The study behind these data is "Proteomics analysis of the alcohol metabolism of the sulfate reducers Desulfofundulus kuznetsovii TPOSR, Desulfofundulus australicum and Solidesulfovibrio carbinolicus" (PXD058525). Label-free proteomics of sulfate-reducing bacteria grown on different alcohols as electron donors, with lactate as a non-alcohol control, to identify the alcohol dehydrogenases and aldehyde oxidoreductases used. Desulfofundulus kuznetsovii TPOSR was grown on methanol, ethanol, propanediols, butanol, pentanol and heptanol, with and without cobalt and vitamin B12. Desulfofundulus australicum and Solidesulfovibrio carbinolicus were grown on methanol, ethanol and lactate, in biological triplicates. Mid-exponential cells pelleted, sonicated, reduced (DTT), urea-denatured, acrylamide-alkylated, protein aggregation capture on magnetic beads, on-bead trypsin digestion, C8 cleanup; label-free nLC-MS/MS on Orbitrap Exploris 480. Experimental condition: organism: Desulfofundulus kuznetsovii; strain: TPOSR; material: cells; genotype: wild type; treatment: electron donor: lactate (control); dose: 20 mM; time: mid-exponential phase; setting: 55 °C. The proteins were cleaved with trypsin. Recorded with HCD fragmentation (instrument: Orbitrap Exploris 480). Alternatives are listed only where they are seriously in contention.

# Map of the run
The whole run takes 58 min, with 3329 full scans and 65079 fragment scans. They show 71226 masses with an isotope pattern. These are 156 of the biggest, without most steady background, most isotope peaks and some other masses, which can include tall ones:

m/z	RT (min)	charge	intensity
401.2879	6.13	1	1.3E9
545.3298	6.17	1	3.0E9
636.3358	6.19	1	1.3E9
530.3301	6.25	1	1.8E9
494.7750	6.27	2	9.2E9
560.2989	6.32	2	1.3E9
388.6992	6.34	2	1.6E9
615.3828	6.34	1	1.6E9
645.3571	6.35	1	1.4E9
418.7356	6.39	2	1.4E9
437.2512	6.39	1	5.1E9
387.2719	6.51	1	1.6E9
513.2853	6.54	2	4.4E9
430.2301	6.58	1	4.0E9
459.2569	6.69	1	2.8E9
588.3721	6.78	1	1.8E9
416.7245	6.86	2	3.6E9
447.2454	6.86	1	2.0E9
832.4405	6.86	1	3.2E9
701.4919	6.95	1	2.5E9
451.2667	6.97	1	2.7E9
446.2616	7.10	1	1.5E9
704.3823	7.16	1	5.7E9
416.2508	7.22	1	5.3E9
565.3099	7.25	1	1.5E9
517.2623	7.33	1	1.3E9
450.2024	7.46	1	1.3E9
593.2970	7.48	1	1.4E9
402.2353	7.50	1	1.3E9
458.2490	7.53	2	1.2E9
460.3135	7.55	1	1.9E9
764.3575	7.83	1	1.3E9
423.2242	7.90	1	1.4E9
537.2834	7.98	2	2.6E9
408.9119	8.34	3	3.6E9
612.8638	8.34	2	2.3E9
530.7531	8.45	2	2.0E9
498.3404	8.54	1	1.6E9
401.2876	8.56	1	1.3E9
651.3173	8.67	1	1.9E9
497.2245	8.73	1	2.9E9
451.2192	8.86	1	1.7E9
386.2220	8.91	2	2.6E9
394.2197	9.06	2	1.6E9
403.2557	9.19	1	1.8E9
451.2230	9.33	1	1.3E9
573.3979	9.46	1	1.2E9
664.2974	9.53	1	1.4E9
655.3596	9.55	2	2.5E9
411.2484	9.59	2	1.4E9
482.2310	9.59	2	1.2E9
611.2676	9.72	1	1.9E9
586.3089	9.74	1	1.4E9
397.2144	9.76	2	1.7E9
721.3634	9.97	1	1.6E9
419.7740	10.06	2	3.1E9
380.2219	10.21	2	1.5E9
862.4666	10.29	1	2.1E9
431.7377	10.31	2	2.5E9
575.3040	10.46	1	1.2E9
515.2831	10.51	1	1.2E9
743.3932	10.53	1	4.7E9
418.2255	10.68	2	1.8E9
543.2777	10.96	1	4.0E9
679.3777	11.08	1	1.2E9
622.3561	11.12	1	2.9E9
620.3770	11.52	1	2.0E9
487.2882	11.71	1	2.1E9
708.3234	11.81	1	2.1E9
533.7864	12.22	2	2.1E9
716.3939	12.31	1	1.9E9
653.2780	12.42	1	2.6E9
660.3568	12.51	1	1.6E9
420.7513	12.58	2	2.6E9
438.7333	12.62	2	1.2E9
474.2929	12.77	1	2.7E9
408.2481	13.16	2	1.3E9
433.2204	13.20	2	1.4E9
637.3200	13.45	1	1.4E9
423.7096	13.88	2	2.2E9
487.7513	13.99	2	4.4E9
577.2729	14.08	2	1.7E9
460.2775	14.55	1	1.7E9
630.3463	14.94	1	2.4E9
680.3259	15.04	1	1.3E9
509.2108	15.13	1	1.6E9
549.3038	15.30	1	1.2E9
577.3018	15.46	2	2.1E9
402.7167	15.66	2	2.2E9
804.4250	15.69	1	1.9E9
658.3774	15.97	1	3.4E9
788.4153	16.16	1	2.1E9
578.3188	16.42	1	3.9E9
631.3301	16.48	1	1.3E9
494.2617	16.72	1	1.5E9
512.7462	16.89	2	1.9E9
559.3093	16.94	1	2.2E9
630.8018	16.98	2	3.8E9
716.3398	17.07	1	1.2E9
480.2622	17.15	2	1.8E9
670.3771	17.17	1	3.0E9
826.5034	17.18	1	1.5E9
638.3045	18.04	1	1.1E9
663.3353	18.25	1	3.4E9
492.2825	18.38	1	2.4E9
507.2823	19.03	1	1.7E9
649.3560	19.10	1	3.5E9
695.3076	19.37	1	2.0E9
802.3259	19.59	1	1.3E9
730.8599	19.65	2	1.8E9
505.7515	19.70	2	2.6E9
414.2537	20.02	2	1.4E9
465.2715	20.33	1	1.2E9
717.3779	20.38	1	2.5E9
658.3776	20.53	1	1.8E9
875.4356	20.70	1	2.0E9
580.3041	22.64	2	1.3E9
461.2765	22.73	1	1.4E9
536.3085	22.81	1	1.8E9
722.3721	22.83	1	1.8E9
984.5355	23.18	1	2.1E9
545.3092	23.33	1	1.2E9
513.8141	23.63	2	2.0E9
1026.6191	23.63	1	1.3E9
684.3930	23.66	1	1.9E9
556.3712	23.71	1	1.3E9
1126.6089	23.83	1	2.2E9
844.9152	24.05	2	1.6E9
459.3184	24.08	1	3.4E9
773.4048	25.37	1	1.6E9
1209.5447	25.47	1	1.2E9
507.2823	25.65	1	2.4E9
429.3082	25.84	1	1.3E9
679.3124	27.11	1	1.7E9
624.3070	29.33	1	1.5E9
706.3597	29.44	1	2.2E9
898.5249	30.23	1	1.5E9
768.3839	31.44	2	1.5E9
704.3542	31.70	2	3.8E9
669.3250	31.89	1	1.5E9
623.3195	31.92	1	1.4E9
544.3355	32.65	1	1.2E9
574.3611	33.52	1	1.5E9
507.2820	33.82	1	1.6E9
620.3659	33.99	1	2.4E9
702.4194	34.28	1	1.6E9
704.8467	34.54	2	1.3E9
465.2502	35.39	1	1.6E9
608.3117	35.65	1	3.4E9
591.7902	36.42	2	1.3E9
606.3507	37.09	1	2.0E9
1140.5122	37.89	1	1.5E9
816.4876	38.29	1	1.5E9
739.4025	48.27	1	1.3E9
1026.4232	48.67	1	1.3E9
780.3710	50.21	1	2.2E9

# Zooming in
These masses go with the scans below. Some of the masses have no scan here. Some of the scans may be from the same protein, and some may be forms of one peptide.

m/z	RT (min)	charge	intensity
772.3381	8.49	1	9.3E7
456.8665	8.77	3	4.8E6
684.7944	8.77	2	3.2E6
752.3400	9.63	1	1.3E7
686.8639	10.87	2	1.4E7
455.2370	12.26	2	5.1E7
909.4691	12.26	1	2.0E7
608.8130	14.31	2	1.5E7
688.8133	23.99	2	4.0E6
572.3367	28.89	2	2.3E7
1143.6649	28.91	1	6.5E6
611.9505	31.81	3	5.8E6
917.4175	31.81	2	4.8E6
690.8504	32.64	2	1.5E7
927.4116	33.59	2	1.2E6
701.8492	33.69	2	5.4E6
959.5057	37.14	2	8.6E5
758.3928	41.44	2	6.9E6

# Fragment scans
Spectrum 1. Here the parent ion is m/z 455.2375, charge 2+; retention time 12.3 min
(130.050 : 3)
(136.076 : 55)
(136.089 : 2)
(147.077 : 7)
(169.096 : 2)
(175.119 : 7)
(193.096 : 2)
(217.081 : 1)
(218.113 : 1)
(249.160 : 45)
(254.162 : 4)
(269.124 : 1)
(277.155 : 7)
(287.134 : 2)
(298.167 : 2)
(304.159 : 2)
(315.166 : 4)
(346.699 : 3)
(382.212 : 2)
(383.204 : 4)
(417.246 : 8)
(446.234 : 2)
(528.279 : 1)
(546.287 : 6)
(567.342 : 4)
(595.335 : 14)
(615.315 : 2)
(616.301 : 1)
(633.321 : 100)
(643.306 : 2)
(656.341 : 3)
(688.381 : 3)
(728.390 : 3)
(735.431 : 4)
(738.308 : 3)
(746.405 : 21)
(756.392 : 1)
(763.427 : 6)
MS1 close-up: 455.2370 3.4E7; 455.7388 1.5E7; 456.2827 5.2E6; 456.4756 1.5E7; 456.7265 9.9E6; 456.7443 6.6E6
Possible peptides: {"YLSEIER": 0.99}
Labelled peaks: 136.08 [Y immonium] | 175.12 [y1] | 217.08 [int(SE)] | 249.16 [a2] | 277.16 [b2] | 287.13 [y2-NH3] | 304.16 [y2] | 417.25 [y3] | 446.23 [p-H2O++] | 528.28 [y4-H2O] | 546.29 [y4] | 615.32 [y5-H2O] | 633.32 [y5] | 728.39 [y6-H2O] | 746.41 [y6]

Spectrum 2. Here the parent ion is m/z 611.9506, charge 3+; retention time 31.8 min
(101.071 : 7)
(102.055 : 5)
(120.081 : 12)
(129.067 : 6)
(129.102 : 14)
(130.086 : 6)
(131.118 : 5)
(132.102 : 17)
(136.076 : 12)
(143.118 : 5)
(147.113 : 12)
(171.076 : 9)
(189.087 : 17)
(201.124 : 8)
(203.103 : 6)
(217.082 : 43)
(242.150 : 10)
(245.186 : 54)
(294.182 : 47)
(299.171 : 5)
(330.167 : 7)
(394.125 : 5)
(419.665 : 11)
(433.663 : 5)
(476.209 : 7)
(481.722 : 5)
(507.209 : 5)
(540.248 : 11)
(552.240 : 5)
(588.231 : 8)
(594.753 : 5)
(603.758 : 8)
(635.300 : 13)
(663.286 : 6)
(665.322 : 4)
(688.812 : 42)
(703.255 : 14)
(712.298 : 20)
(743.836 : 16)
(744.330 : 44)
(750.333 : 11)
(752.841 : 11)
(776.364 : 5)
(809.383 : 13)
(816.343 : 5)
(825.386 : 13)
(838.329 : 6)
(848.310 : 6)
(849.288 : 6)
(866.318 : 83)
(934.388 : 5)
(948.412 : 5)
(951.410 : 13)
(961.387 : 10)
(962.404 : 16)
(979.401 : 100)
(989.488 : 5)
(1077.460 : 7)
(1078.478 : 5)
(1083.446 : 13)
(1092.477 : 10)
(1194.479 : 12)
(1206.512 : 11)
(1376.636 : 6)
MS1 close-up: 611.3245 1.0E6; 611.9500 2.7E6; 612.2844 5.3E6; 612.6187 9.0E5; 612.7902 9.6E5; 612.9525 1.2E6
Possible peptides: {"TDIQGIEDHLGDMDFK": 0.99}
Labelled peaks: 101.07 [Q immonium] | 102.06 [E immonium] | 120.08 [F immonium] | 129.10 [y1-H2O] | 130.09 [y1-NH3] | 147.11 [y1] | 189.09 [a2] | 217.08 [b2] | 294.18 [y2] | 299.17 [int(IQG)] | 330.17 [b3] | 481.72 [y8++] | 540.25 [y4] | 594.75 [y10-H2O++] | 603.76 [y10++] | 688.81 [y12++] | 712.30 [y6] | 743.84 [y13-H2O++] | 744.33 [y13-NH3++] | 752.84 [y13++] | 809.38 [y14++] | 825.39 [y7] | 1077.46 [y9] | 1206.51 [y10]

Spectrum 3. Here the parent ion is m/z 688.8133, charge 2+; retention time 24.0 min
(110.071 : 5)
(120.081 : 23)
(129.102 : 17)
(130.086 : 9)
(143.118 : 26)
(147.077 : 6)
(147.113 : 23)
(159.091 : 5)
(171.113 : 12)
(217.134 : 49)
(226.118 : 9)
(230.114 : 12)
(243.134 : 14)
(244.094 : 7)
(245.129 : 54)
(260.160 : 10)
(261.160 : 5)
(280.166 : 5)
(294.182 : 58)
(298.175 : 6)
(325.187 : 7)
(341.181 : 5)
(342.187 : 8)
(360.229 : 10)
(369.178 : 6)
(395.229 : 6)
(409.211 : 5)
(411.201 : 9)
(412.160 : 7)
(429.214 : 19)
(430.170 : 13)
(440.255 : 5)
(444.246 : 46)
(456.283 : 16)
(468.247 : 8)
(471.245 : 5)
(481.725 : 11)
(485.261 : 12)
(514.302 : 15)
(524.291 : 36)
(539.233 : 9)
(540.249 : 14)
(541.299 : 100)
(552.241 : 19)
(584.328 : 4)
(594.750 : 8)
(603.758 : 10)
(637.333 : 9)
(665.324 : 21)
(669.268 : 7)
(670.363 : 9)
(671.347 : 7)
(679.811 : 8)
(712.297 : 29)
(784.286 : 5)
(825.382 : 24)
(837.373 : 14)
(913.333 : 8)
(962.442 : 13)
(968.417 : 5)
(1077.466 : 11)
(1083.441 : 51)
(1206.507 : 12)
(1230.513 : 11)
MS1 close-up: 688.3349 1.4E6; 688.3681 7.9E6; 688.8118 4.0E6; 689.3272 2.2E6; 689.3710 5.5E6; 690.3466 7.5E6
Compared with scan 2, this peptide measures about 457.22 Da lighter. The peaks in common include scan 2's y2, y4, y6, y7, y8++, y9, y10 and y10++.
Possible peptides: {"GIEDHLGDMDFK": 0.99}
Labelled peaks: 110.07 [H immonium] | 120.08 [F immonium] | 129.10 [y1-H2O] | 130.09 [y1-NH3] | 143.12 [a2] | 147.11 [y1] | 171.11 [b2] | 243.13 [int(IE)] | 294.18 [y2] | 409.21 [y3] | 481.73 [y8++] | 539.23 [y9++] | 540.25 [y4] | 552.24 [b5] | 594.75 [y10-H2O++] | 603.76 [y10++] | 637.33 [a6] | 665.32 [b6] | 679.81 [p-H2O++] | 712.30 [y6] | 825.38 [y7] | 837.37 [b8] | 962.44 [y8] | 968.42 [b9] | 1077.47 [y9] | 1083.44 [b10] | 1206.51 [y10] | 1230.51 [b11]

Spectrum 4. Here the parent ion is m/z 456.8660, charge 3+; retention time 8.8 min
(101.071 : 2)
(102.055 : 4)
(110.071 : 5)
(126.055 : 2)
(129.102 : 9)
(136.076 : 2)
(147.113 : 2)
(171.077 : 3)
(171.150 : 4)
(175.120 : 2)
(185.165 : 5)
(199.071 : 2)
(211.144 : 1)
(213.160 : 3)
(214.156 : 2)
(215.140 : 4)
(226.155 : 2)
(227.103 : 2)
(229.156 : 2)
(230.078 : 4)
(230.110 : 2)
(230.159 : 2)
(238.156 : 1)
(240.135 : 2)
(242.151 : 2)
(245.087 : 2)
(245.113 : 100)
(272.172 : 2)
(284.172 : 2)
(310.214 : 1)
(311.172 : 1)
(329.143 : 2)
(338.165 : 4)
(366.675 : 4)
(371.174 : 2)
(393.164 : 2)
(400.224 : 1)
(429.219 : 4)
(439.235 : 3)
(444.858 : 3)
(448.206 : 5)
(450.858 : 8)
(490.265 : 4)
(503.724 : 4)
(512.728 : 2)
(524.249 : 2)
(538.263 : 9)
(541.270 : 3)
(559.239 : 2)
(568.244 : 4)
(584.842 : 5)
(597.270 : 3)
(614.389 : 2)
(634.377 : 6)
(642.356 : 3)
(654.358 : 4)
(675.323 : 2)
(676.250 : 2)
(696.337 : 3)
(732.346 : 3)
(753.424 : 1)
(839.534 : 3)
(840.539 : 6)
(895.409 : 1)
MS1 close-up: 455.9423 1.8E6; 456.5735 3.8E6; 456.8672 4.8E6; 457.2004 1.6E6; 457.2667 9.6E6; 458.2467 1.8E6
Possible peptides: {"QSEEYGHSFER": 0.95}
Labelled peaks: 101.07 [a1] | 102.06 [E immonium] | 110.07 [H immonium] | 136.08 [Y immonium] | 175.12 [y1] | 199.07 [b2-NH3] | 338.17 [y5++] | 366.68 [y6++] | 448.21 [y7++] | 450.86 [p-H2O+++] | 503.72 [y8-H2O++] | 512.73 [y8++] | 538.26 [y4] | 568.24 [y9-H2O++] | 675.32 [y5] | 732.35 [y6] | 895.41 [y7]

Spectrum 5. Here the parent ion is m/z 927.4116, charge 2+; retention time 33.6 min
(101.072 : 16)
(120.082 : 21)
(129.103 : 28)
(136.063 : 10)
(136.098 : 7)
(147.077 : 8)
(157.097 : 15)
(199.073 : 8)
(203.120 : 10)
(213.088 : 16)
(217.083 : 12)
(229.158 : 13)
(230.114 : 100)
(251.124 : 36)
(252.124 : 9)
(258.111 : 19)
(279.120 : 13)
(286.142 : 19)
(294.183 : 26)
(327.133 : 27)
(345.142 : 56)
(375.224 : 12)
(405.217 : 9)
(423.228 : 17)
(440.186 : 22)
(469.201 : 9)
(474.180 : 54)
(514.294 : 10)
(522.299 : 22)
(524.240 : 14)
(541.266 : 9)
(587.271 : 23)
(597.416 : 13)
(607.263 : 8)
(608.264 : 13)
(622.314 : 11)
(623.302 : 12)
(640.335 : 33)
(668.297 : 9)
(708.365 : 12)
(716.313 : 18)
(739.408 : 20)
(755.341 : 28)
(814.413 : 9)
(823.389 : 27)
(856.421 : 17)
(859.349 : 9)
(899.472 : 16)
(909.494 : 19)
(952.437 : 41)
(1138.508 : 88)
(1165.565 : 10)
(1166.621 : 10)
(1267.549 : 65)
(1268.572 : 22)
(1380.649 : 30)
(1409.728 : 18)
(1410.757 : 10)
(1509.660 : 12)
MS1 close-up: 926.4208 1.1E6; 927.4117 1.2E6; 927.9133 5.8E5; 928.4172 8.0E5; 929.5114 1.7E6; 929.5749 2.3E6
Possible peptides: {"DTQELEWEDADVEFK": 0.99}
Labelled peaks: 101.07 [Q immonium] | 120.08 [F immonium] | 129.10 [y1-H2O] | 199.07 [b2-H2O] | 217.08 [b2] | 230.11 [int(TQ)] | 258.11 [int(QE)] | 286.14 [int(ADV)] | 294.18 [y2] | 327.13 [b3-H2O] | 345.14 [b3] | 405.22 [y3-H2O] | 423.23 [y3] | 474.18 [b4] | 522.30 [y4] | 587.27 [b5] | 708.37 [y6] | 716.31 [b6] | 755.34 [y12++] | 823.39 [y7] | 952.44 [y8] | 1138.51 [y9] | 1267.55 [y10] | 1380.65 [y11] | 1509.66 [y12]

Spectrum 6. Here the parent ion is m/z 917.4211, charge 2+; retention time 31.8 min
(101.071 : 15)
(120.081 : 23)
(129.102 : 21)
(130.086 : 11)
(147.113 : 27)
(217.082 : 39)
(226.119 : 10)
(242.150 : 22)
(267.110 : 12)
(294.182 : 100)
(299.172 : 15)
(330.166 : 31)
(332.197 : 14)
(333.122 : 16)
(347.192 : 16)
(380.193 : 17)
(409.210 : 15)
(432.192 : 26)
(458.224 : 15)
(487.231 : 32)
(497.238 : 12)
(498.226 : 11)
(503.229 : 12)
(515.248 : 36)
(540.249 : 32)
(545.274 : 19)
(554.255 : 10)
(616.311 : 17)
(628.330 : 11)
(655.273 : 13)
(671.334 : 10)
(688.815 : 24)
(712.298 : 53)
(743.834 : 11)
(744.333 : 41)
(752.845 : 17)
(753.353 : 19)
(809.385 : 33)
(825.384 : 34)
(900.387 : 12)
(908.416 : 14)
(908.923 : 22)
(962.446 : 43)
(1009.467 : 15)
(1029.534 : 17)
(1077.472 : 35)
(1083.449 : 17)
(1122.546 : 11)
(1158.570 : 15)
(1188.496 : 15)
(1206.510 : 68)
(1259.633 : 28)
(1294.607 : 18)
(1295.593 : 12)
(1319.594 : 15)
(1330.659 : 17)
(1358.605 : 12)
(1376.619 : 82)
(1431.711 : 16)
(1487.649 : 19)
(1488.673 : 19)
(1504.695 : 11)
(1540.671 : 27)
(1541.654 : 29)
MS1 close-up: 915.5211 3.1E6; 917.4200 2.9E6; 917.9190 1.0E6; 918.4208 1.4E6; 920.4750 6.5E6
Same neutral mass as scan 2, in a different charge state and at about the same time. The peaks in common include that scan's y4, y6, y7, y9, y10, y12++, y13++ and y14++.
Possible peptides: {"TDIQGIEDHLGDMDFK": 0.99}
Labelled peaks: 101.07 [Q immonium] | 120.08 [F immonium] | 129.10 [y1-H2O] | 130.09 [y1-NH3] | 147.11 [y1] | 217.08 [b2] | 242.15 [int(IQ)] | 294.18 [y2] | 299.17 [int(IQG)] | 330.17 [b3] | 409.21 [y3] | 458.22 [b4] | 497.24 [b5-H2O] | 498.23 [b5-NH3] | 515.25 [b5] | 540.25 [y4] | 628.33 [b6] | 655.27 [y5] | 688.82 [y12++] | 712.30 [y6] | 743.83 [y13-H2O++] | 744.33 [y13-NH3++] | 752.85 [y13++] | 753.35 [y13++ isotope] | 809.39 [y14++] | 825.38 [y7] | 908.42 [p-H2O++] | 908.92 [p-NH3++] | 962.45 [y8] | 1009.47 [b9] | 1077.47 [y9] | 1122.55 [b10] | 1188.50 [y10-H2O] | 1206.51 [y10] | 1294.61 [b12] | 1319.59 [y11] | 1358.61 [y12-H2O] | 1376.62 [y12] | 1487.65 [y13-NH3] | 1504.70 [y13] | 1540.67 [b14]

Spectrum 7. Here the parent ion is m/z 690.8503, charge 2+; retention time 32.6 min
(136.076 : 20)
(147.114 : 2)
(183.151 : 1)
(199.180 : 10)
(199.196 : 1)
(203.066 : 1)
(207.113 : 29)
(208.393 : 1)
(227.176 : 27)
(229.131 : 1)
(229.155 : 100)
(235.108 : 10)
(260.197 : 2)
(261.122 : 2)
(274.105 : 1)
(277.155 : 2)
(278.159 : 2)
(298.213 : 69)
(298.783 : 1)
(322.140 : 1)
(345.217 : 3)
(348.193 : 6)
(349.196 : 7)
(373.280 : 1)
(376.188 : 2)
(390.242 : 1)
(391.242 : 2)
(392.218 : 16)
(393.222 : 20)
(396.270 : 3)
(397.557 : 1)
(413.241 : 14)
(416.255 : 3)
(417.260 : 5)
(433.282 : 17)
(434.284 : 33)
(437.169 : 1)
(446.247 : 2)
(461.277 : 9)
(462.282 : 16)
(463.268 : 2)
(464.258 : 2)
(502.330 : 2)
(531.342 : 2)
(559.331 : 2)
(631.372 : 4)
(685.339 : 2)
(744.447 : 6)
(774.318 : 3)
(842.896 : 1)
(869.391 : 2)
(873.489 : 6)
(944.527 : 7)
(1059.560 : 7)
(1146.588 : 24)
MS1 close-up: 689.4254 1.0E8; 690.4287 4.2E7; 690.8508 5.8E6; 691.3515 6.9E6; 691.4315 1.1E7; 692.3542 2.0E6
Possible peptides: {"AYSDAELEEILK": 0.99}
Labelled peaks: 136.08 [Y immonium] | 147.11 [y1] | 207.11 [a2] | 235.11 [b2] | 260.20 [y2] | 274.11 [int(SDA)] | 322.14 [b3] | 373.28 [y3] | 437.17 [b4] | 464.26 [y8-NH3++] | 502.33 [y4] | 631.37 [y5] | 744.45 [y6] | 873.49 [y7] | 944.53 [y8] | 1059.56 [y9] | 1146.59 [y10]

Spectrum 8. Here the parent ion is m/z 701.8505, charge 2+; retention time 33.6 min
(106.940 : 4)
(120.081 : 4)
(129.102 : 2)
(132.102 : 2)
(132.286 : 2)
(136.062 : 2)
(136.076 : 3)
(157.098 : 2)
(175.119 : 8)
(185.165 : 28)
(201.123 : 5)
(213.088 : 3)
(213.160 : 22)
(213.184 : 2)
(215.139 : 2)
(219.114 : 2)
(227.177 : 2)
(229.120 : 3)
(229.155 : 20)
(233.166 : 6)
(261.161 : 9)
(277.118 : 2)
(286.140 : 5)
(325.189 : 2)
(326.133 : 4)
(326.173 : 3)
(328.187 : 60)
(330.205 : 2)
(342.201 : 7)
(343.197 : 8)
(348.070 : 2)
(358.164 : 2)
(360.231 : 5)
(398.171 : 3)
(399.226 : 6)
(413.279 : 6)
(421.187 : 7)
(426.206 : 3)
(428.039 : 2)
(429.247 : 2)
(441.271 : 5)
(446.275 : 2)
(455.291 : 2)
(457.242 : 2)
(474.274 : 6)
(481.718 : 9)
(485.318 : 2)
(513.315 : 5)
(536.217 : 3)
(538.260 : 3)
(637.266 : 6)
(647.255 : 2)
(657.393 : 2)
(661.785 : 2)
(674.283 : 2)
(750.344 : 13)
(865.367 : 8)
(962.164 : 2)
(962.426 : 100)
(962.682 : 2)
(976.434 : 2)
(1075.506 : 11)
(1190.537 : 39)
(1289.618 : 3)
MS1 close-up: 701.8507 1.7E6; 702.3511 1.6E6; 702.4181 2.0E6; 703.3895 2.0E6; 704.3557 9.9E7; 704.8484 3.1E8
Possible peptides: {"IVDLPDLTDMDR": 0.99}
Labelled peaks: 175.12 [y1] | 185.17 [a2] | 201.12 [int(DL-CO)] | 213.09 [int(PD)] | 213.16 [b2] | 215.14 [int(LT)] | 229.12 [int(DL)] | 326.17 [int(DLP)] | 328.19 [b3] | 413.28 [a4] | 421.19 [y3] | 441.27 [b4] | 481.72 [y8++] | 536.22 [y4] | 538.26 [y9++] | 637.27 [y5] | 750.34 [y6] | 865.37 [y7] | 962.43 [y8] | 1075.51 [y9] | 1190.54 [y10] | 1289.62 [y11]

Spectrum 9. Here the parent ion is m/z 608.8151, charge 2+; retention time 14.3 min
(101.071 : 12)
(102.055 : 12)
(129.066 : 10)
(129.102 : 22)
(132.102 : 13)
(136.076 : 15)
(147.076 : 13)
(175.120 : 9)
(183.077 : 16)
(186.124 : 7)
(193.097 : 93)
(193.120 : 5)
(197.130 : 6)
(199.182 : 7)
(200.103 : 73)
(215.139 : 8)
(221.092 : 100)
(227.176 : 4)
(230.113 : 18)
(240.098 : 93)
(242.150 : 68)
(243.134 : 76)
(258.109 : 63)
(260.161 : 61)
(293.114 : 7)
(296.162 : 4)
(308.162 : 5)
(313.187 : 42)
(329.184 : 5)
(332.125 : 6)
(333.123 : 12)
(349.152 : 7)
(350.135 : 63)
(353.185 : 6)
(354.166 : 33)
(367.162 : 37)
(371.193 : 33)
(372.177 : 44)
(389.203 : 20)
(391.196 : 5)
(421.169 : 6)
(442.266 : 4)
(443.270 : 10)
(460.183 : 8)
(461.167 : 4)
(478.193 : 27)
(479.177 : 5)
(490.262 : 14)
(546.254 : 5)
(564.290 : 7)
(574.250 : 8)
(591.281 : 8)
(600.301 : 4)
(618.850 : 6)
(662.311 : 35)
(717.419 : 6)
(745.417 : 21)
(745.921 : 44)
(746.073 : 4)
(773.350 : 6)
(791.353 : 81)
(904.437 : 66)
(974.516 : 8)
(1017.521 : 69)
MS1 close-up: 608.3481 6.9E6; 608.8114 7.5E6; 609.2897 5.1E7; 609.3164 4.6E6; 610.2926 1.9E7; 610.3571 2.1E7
Possible peptides: {"AQLIEGDVTDR": 0.99}
Labelled peaks: 101.07 [Q immonium] | 102.06 [E immonium] | 175.12 [y1] | 183.08 [b2-NH3] | 200.10 [b2] | 296.16 [b3-NH3] | 313.19 [b3] | 391.20 [y3] | 490.26 [y4] | 564.29 [y10-H2O++] | 600.30 [p-NH3++] | 662.31 [y6] | 773.35 [y7-H2O] | 791.35 [y7] | 904.44 [y8] | 1017.52 [y9]

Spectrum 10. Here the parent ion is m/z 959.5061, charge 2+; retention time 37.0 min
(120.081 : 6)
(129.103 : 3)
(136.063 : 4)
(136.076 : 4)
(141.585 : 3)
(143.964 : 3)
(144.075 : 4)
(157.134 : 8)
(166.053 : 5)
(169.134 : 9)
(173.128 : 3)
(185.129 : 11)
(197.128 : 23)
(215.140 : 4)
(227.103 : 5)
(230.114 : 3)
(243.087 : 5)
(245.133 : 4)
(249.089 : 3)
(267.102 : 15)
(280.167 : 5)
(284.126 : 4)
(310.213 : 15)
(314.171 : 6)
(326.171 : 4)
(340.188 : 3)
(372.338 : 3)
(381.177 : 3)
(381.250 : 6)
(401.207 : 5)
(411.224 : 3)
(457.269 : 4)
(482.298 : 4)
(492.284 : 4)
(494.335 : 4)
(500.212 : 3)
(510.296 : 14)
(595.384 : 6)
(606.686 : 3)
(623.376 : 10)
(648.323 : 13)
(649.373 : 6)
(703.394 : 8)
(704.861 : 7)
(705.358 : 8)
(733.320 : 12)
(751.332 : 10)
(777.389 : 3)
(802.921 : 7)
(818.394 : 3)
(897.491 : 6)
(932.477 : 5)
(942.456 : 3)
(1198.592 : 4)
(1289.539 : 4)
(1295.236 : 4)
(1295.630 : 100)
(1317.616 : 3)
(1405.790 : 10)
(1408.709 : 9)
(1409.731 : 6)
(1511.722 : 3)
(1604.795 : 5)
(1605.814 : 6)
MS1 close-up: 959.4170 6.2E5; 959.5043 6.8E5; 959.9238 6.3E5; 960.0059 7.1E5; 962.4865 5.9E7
Possible peptides: {"ALEPVIPGEDTFPYTIR": 0.95}
Labelled peaks: 120.08 [F immonium] | 136.08 [Y immonium] | 157.13 [a2] | 169.13 [int(PV-CO)] | 185.13 [b2] | 197.13 [int(PV)] | 215.14 [int(TI)] | 227.10 [int(EP)] | 284.13 [int(PGE)] | 310.21 [int(PVI)] | 314.17 [b3] | 326.17 [int(EPV)] | 340.19 [int(LEP)] | 411.22 [b4] | 482.30 [a5] | 492.28 [b5-H2O] | 510.30 [b5] | 595.38 [a6] | 623.38 [b6] | 648.32 [y11++] | 649.37 [y5] | 704.86 [y12++] | 705.36 [y12++ isotope] | 802.92 [y14++] | 897.49 [y7] | 1198.59 [y10] | 1295.63 [y11] | 1408.71 [y12] | 1511.72 [b14-H2O]

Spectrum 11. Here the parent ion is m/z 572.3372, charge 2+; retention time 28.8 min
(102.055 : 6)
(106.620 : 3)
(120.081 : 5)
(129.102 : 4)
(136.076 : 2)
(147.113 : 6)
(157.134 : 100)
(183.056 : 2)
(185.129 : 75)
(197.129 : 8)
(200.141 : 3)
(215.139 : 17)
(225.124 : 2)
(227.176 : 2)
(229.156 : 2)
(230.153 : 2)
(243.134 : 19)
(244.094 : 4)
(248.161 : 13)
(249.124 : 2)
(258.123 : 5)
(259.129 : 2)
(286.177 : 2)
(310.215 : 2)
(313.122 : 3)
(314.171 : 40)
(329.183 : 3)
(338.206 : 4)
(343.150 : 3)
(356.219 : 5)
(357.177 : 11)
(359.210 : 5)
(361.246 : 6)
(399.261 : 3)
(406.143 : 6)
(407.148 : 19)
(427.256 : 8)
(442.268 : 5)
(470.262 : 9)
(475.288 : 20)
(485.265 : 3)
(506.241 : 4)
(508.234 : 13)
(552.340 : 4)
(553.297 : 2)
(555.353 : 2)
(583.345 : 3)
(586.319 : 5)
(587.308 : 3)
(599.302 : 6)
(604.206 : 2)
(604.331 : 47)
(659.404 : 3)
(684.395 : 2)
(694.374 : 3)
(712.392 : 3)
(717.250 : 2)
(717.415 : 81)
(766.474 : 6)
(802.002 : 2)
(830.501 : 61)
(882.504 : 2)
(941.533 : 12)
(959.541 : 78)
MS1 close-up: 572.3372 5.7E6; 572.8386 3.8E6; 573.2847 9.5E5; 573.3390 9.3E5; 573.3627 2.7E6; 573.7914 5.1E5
Possible peptides: {"ALEIIENITK": 0.99}
Labelled peaks: 102.06 [E immonium] | 129.10 [y1-H2O] | 147.11 [y1] | 157.13 [a2] | 185.13 [b2] | 197.13 [int(IT-H2O)] | 215.14 [int(IT)] | 225.12 [int(LE-H2O)] | 227.18 [int(II)] | 230.15 [y2-H2O] | 243.13 [int(LE)] | 244.09 [int(EN)] | 248.16 [y2] | 286.18 [a3] | 314.17 [b3] | 329.18 [int(NIT)] | 338.21 [int(LEI-H2O)] | 356.22 [int(LEI)] | 357.18 [int(IEN)] | 359.21 [y6++] | 361.25 [y3] | 399.26 [a4] | 427.26 [b4] | 470.26 [int(IIEN)] | 475.29 [y4] | 485.27 [int(EIIE)] | 586.32 [y5-H2O] | 587.31 [y5-NH3] | 604.33 [y5] | 717.42 [y6] | 830.50 [y7] | 941.53 [y8-H2O] | 959.54 [y8]

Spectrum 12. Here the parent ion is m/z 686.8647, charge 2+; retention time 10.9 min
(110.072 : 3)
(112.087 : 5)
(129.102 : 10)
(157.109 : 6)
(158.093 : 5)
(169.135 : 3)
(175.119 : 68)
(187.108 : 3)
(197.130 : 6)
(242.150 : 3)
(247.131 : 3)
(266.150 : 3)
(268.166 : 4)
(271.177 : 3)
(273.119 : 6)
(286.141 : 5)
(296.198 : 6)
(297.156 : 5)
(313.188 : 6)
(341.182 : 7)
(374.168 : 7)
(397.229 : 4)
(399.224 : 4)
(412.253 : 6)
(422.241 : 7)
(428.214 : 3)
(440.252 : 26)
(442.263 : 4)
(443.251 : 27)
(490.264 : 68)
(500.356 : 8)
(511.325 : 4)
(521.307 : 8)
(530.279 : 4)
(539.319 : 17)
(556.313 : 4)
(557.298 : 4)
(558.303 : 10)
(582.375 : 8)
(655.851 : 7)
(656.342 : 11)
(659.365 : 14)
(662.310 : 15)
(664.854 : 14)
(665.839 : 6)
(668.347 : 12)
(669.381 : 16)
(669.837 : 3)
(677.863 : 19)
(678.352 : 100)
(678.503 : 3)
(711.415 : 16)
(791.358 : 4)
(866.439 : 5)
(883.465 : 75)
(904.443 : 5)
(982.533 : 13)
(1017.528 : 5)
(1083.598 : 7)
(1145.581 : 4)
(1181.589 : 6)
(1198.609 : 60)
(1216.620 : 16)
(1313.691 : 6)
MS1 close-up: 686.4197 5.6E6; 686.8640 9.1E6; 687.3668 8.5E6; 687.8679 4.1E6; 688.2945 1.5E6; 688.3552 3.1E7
Compared with scan 9, this peptide measures about 156.10 Da heavier. Shared peaks include scan 9's y1, y4, y6, y7, y8 and y9.
Possible peptides: {"RAQLIEGDVTDR": 0.99}
Labelled peaks: 112.09 [R-NH3 immonium] | 157.11 [y1-H2O] | 158.09 [y1-NH3] | 175.12 [y1] | 242.15 [int(QL)] | 273.12 [y2-NH3] | 313.19 [int(AQL)] | 374.17 [y3-NH3] | 490.26 [y4] | 582.38 [b5] | 662.31 [y6] | 677.86 [p-H2O++] | 678.35 [p-NH3++] | 711.42 [b6] | 791.36 [y7] | 866.44 [b8-NH3] | 883.47 [b8] | 904.44 [y8] | 982.53 [b9] | 1017.53 [y9] | 1145.58 [y10] | 1181.59 [b11-NH3] | 1198.61 [b11] | 1216.62 [y11]

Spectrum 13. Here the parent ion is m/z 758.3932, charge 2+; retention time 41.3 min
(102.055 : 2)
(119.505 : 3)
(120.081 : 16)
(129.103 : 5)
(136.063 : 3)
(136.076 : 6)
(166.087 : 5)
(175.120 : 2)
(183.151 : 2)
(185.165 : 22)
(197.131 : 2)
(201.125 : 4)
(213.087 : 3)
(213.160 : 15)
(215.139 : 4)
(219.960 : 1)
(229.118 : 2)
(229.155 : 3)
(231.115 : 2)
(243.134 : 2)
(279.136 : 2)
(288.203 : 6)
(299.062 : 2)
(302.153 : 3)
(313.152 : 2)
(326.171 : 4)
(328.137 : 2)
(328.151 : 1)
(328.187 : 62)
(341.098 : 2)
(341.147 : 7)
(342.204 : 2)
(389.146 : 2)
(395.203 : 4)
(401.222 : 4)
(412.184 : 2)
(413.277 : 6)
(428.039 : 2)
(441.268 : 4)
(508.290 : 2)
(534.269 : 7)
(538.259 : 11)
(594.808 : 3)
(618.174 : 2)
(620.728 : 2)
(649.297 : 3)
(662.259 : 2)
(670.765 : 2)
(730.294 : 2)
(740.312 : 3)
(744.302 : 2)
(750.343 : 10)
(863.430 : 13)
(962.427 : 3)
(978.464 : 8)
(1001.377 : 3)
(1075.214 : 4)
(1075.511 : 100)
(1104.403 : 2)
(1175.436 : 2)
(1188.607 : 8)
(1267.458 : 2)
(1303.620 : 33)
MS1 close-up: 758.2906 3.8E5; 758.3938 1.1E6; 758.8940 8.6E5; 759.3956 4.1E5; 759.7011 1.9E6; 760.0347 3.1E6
Relative to scan 8, the neutral mass is about 113.09 Da heavier. The peaks in common include scan 8's b2, b3 and b4. Moved by the same mass: that scan's y1 to 288.20 (y2 here), y3 to 534.27 (y4 here), y4 to 649.30 (y5 here), y5 to 750.34 (y6 here), y6 to 863.43 (y7 here).
Possible peptides: {"IVDLPDLTDMDRL": 0.99}
Labelled peaks: 185.17 [a2] | 201.13 [int(DL-CO)] | 213.09 [int(PD)] | 213.16 [b2] | 215.14 [int(LT)] | 229.12 [int(DL)] | 288.20 [y2] | 326.17 [int(DLP)] | 328.19 [b3] | 413.28 [a4] | 441.27 [b4] | 534.27 [y4] | 538.26 [y9++] | 649.30 [y5] | 750.34 [y6] | 863.43 [y7] | 978.46 [y8] | 1075.51 [y9] | 1303.62 [y11]

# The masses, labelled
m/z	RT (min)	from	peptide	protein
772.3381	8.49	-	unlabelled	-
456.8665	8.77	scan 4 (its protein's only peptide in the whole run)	QSEEYGHSFER	ybeY (rests on one peptide)
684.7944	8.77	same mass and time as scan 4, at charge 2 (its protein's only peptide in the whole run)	QSEEYGHSFER	ybeY (rests on one peptide)
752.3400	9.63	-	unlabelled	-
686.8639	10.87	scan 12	RAQLIEGDVTDR	Predicted transcriptional regulator with C-terminal CBS domains (A0A1M6ICU8)
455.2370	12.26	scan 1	YLSEIER	Predicted transcriptional regulator with C-terminal CBS domains (A0A1M6ICU8)
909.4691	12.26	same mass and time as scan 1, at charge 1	YLSEIER	Predicted transcriptional regulator with C-terminal CBS domains (A0A1M6ICU8)
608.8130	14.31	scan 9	AQLIEGDVTDR	Predicted transcriptional regulator with C-terminal CBS domains (A0A1M6ICU8)
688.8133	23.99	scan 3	GIEDHLGDMDFK	pnp
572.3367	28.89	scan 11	ALEIIENITK	pnp
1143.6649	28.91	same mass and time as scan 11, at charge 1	ALEIIENITK	pnp
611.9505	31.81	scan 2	TDIQGIEDHLGDMDFK	pnp
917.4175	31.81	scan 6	TDIQGIEDHLGDMDFK	pnp
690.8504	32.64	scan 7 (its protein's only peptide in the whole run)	AYSDAELEEILK	gyrB (rests on one peptide)
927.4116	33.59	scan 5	DTQELEWEDADVEFK	Ribbon-helix-helix protein, CopG family (A0A6N7IQ77)
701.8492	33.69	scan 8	IVDLPDLTDMDR	Ribbon-helix-helix protein, CopG family (A0A6N7IQ77)
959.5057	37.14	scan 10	ALEPVIPGEDTFPYTIR	pnp
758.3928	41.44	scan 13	IVDLPDLTDMDRL	Ribbon-helix-helix protein, CopG family (A0A6N7IQ77)

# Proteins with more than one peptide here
- Scans 1, 9 and 12: 3 peptides of Predicted transcriptional regulator with C-terminal CBS domains (SAMN02745219_02273, A0A1M6ICU8, Desulfofundulus thermosubterraneus). These scans cover residues 32-38 and 59-70 of its 255 residues.
- Scans 2, 3, 6, 10 and 11: 4 peptides of Polyribonucleotide nucleotidyltransferase (pnp, A0A1M6B5I4, Desulfofundulus thermosubterraneus). These scans cover residues 421-437, 490-505 and 619-628 of its 731 residues.
- Scans 5, 8 and 13: 3 peptides of Ribbon-helix-helix protein, CopG family (GFC01_05465, A0A6N7IQ77, Desulfofundulus thermobenzoicus). These scans cover residues 11-23 and 31-45 of its 89 residues.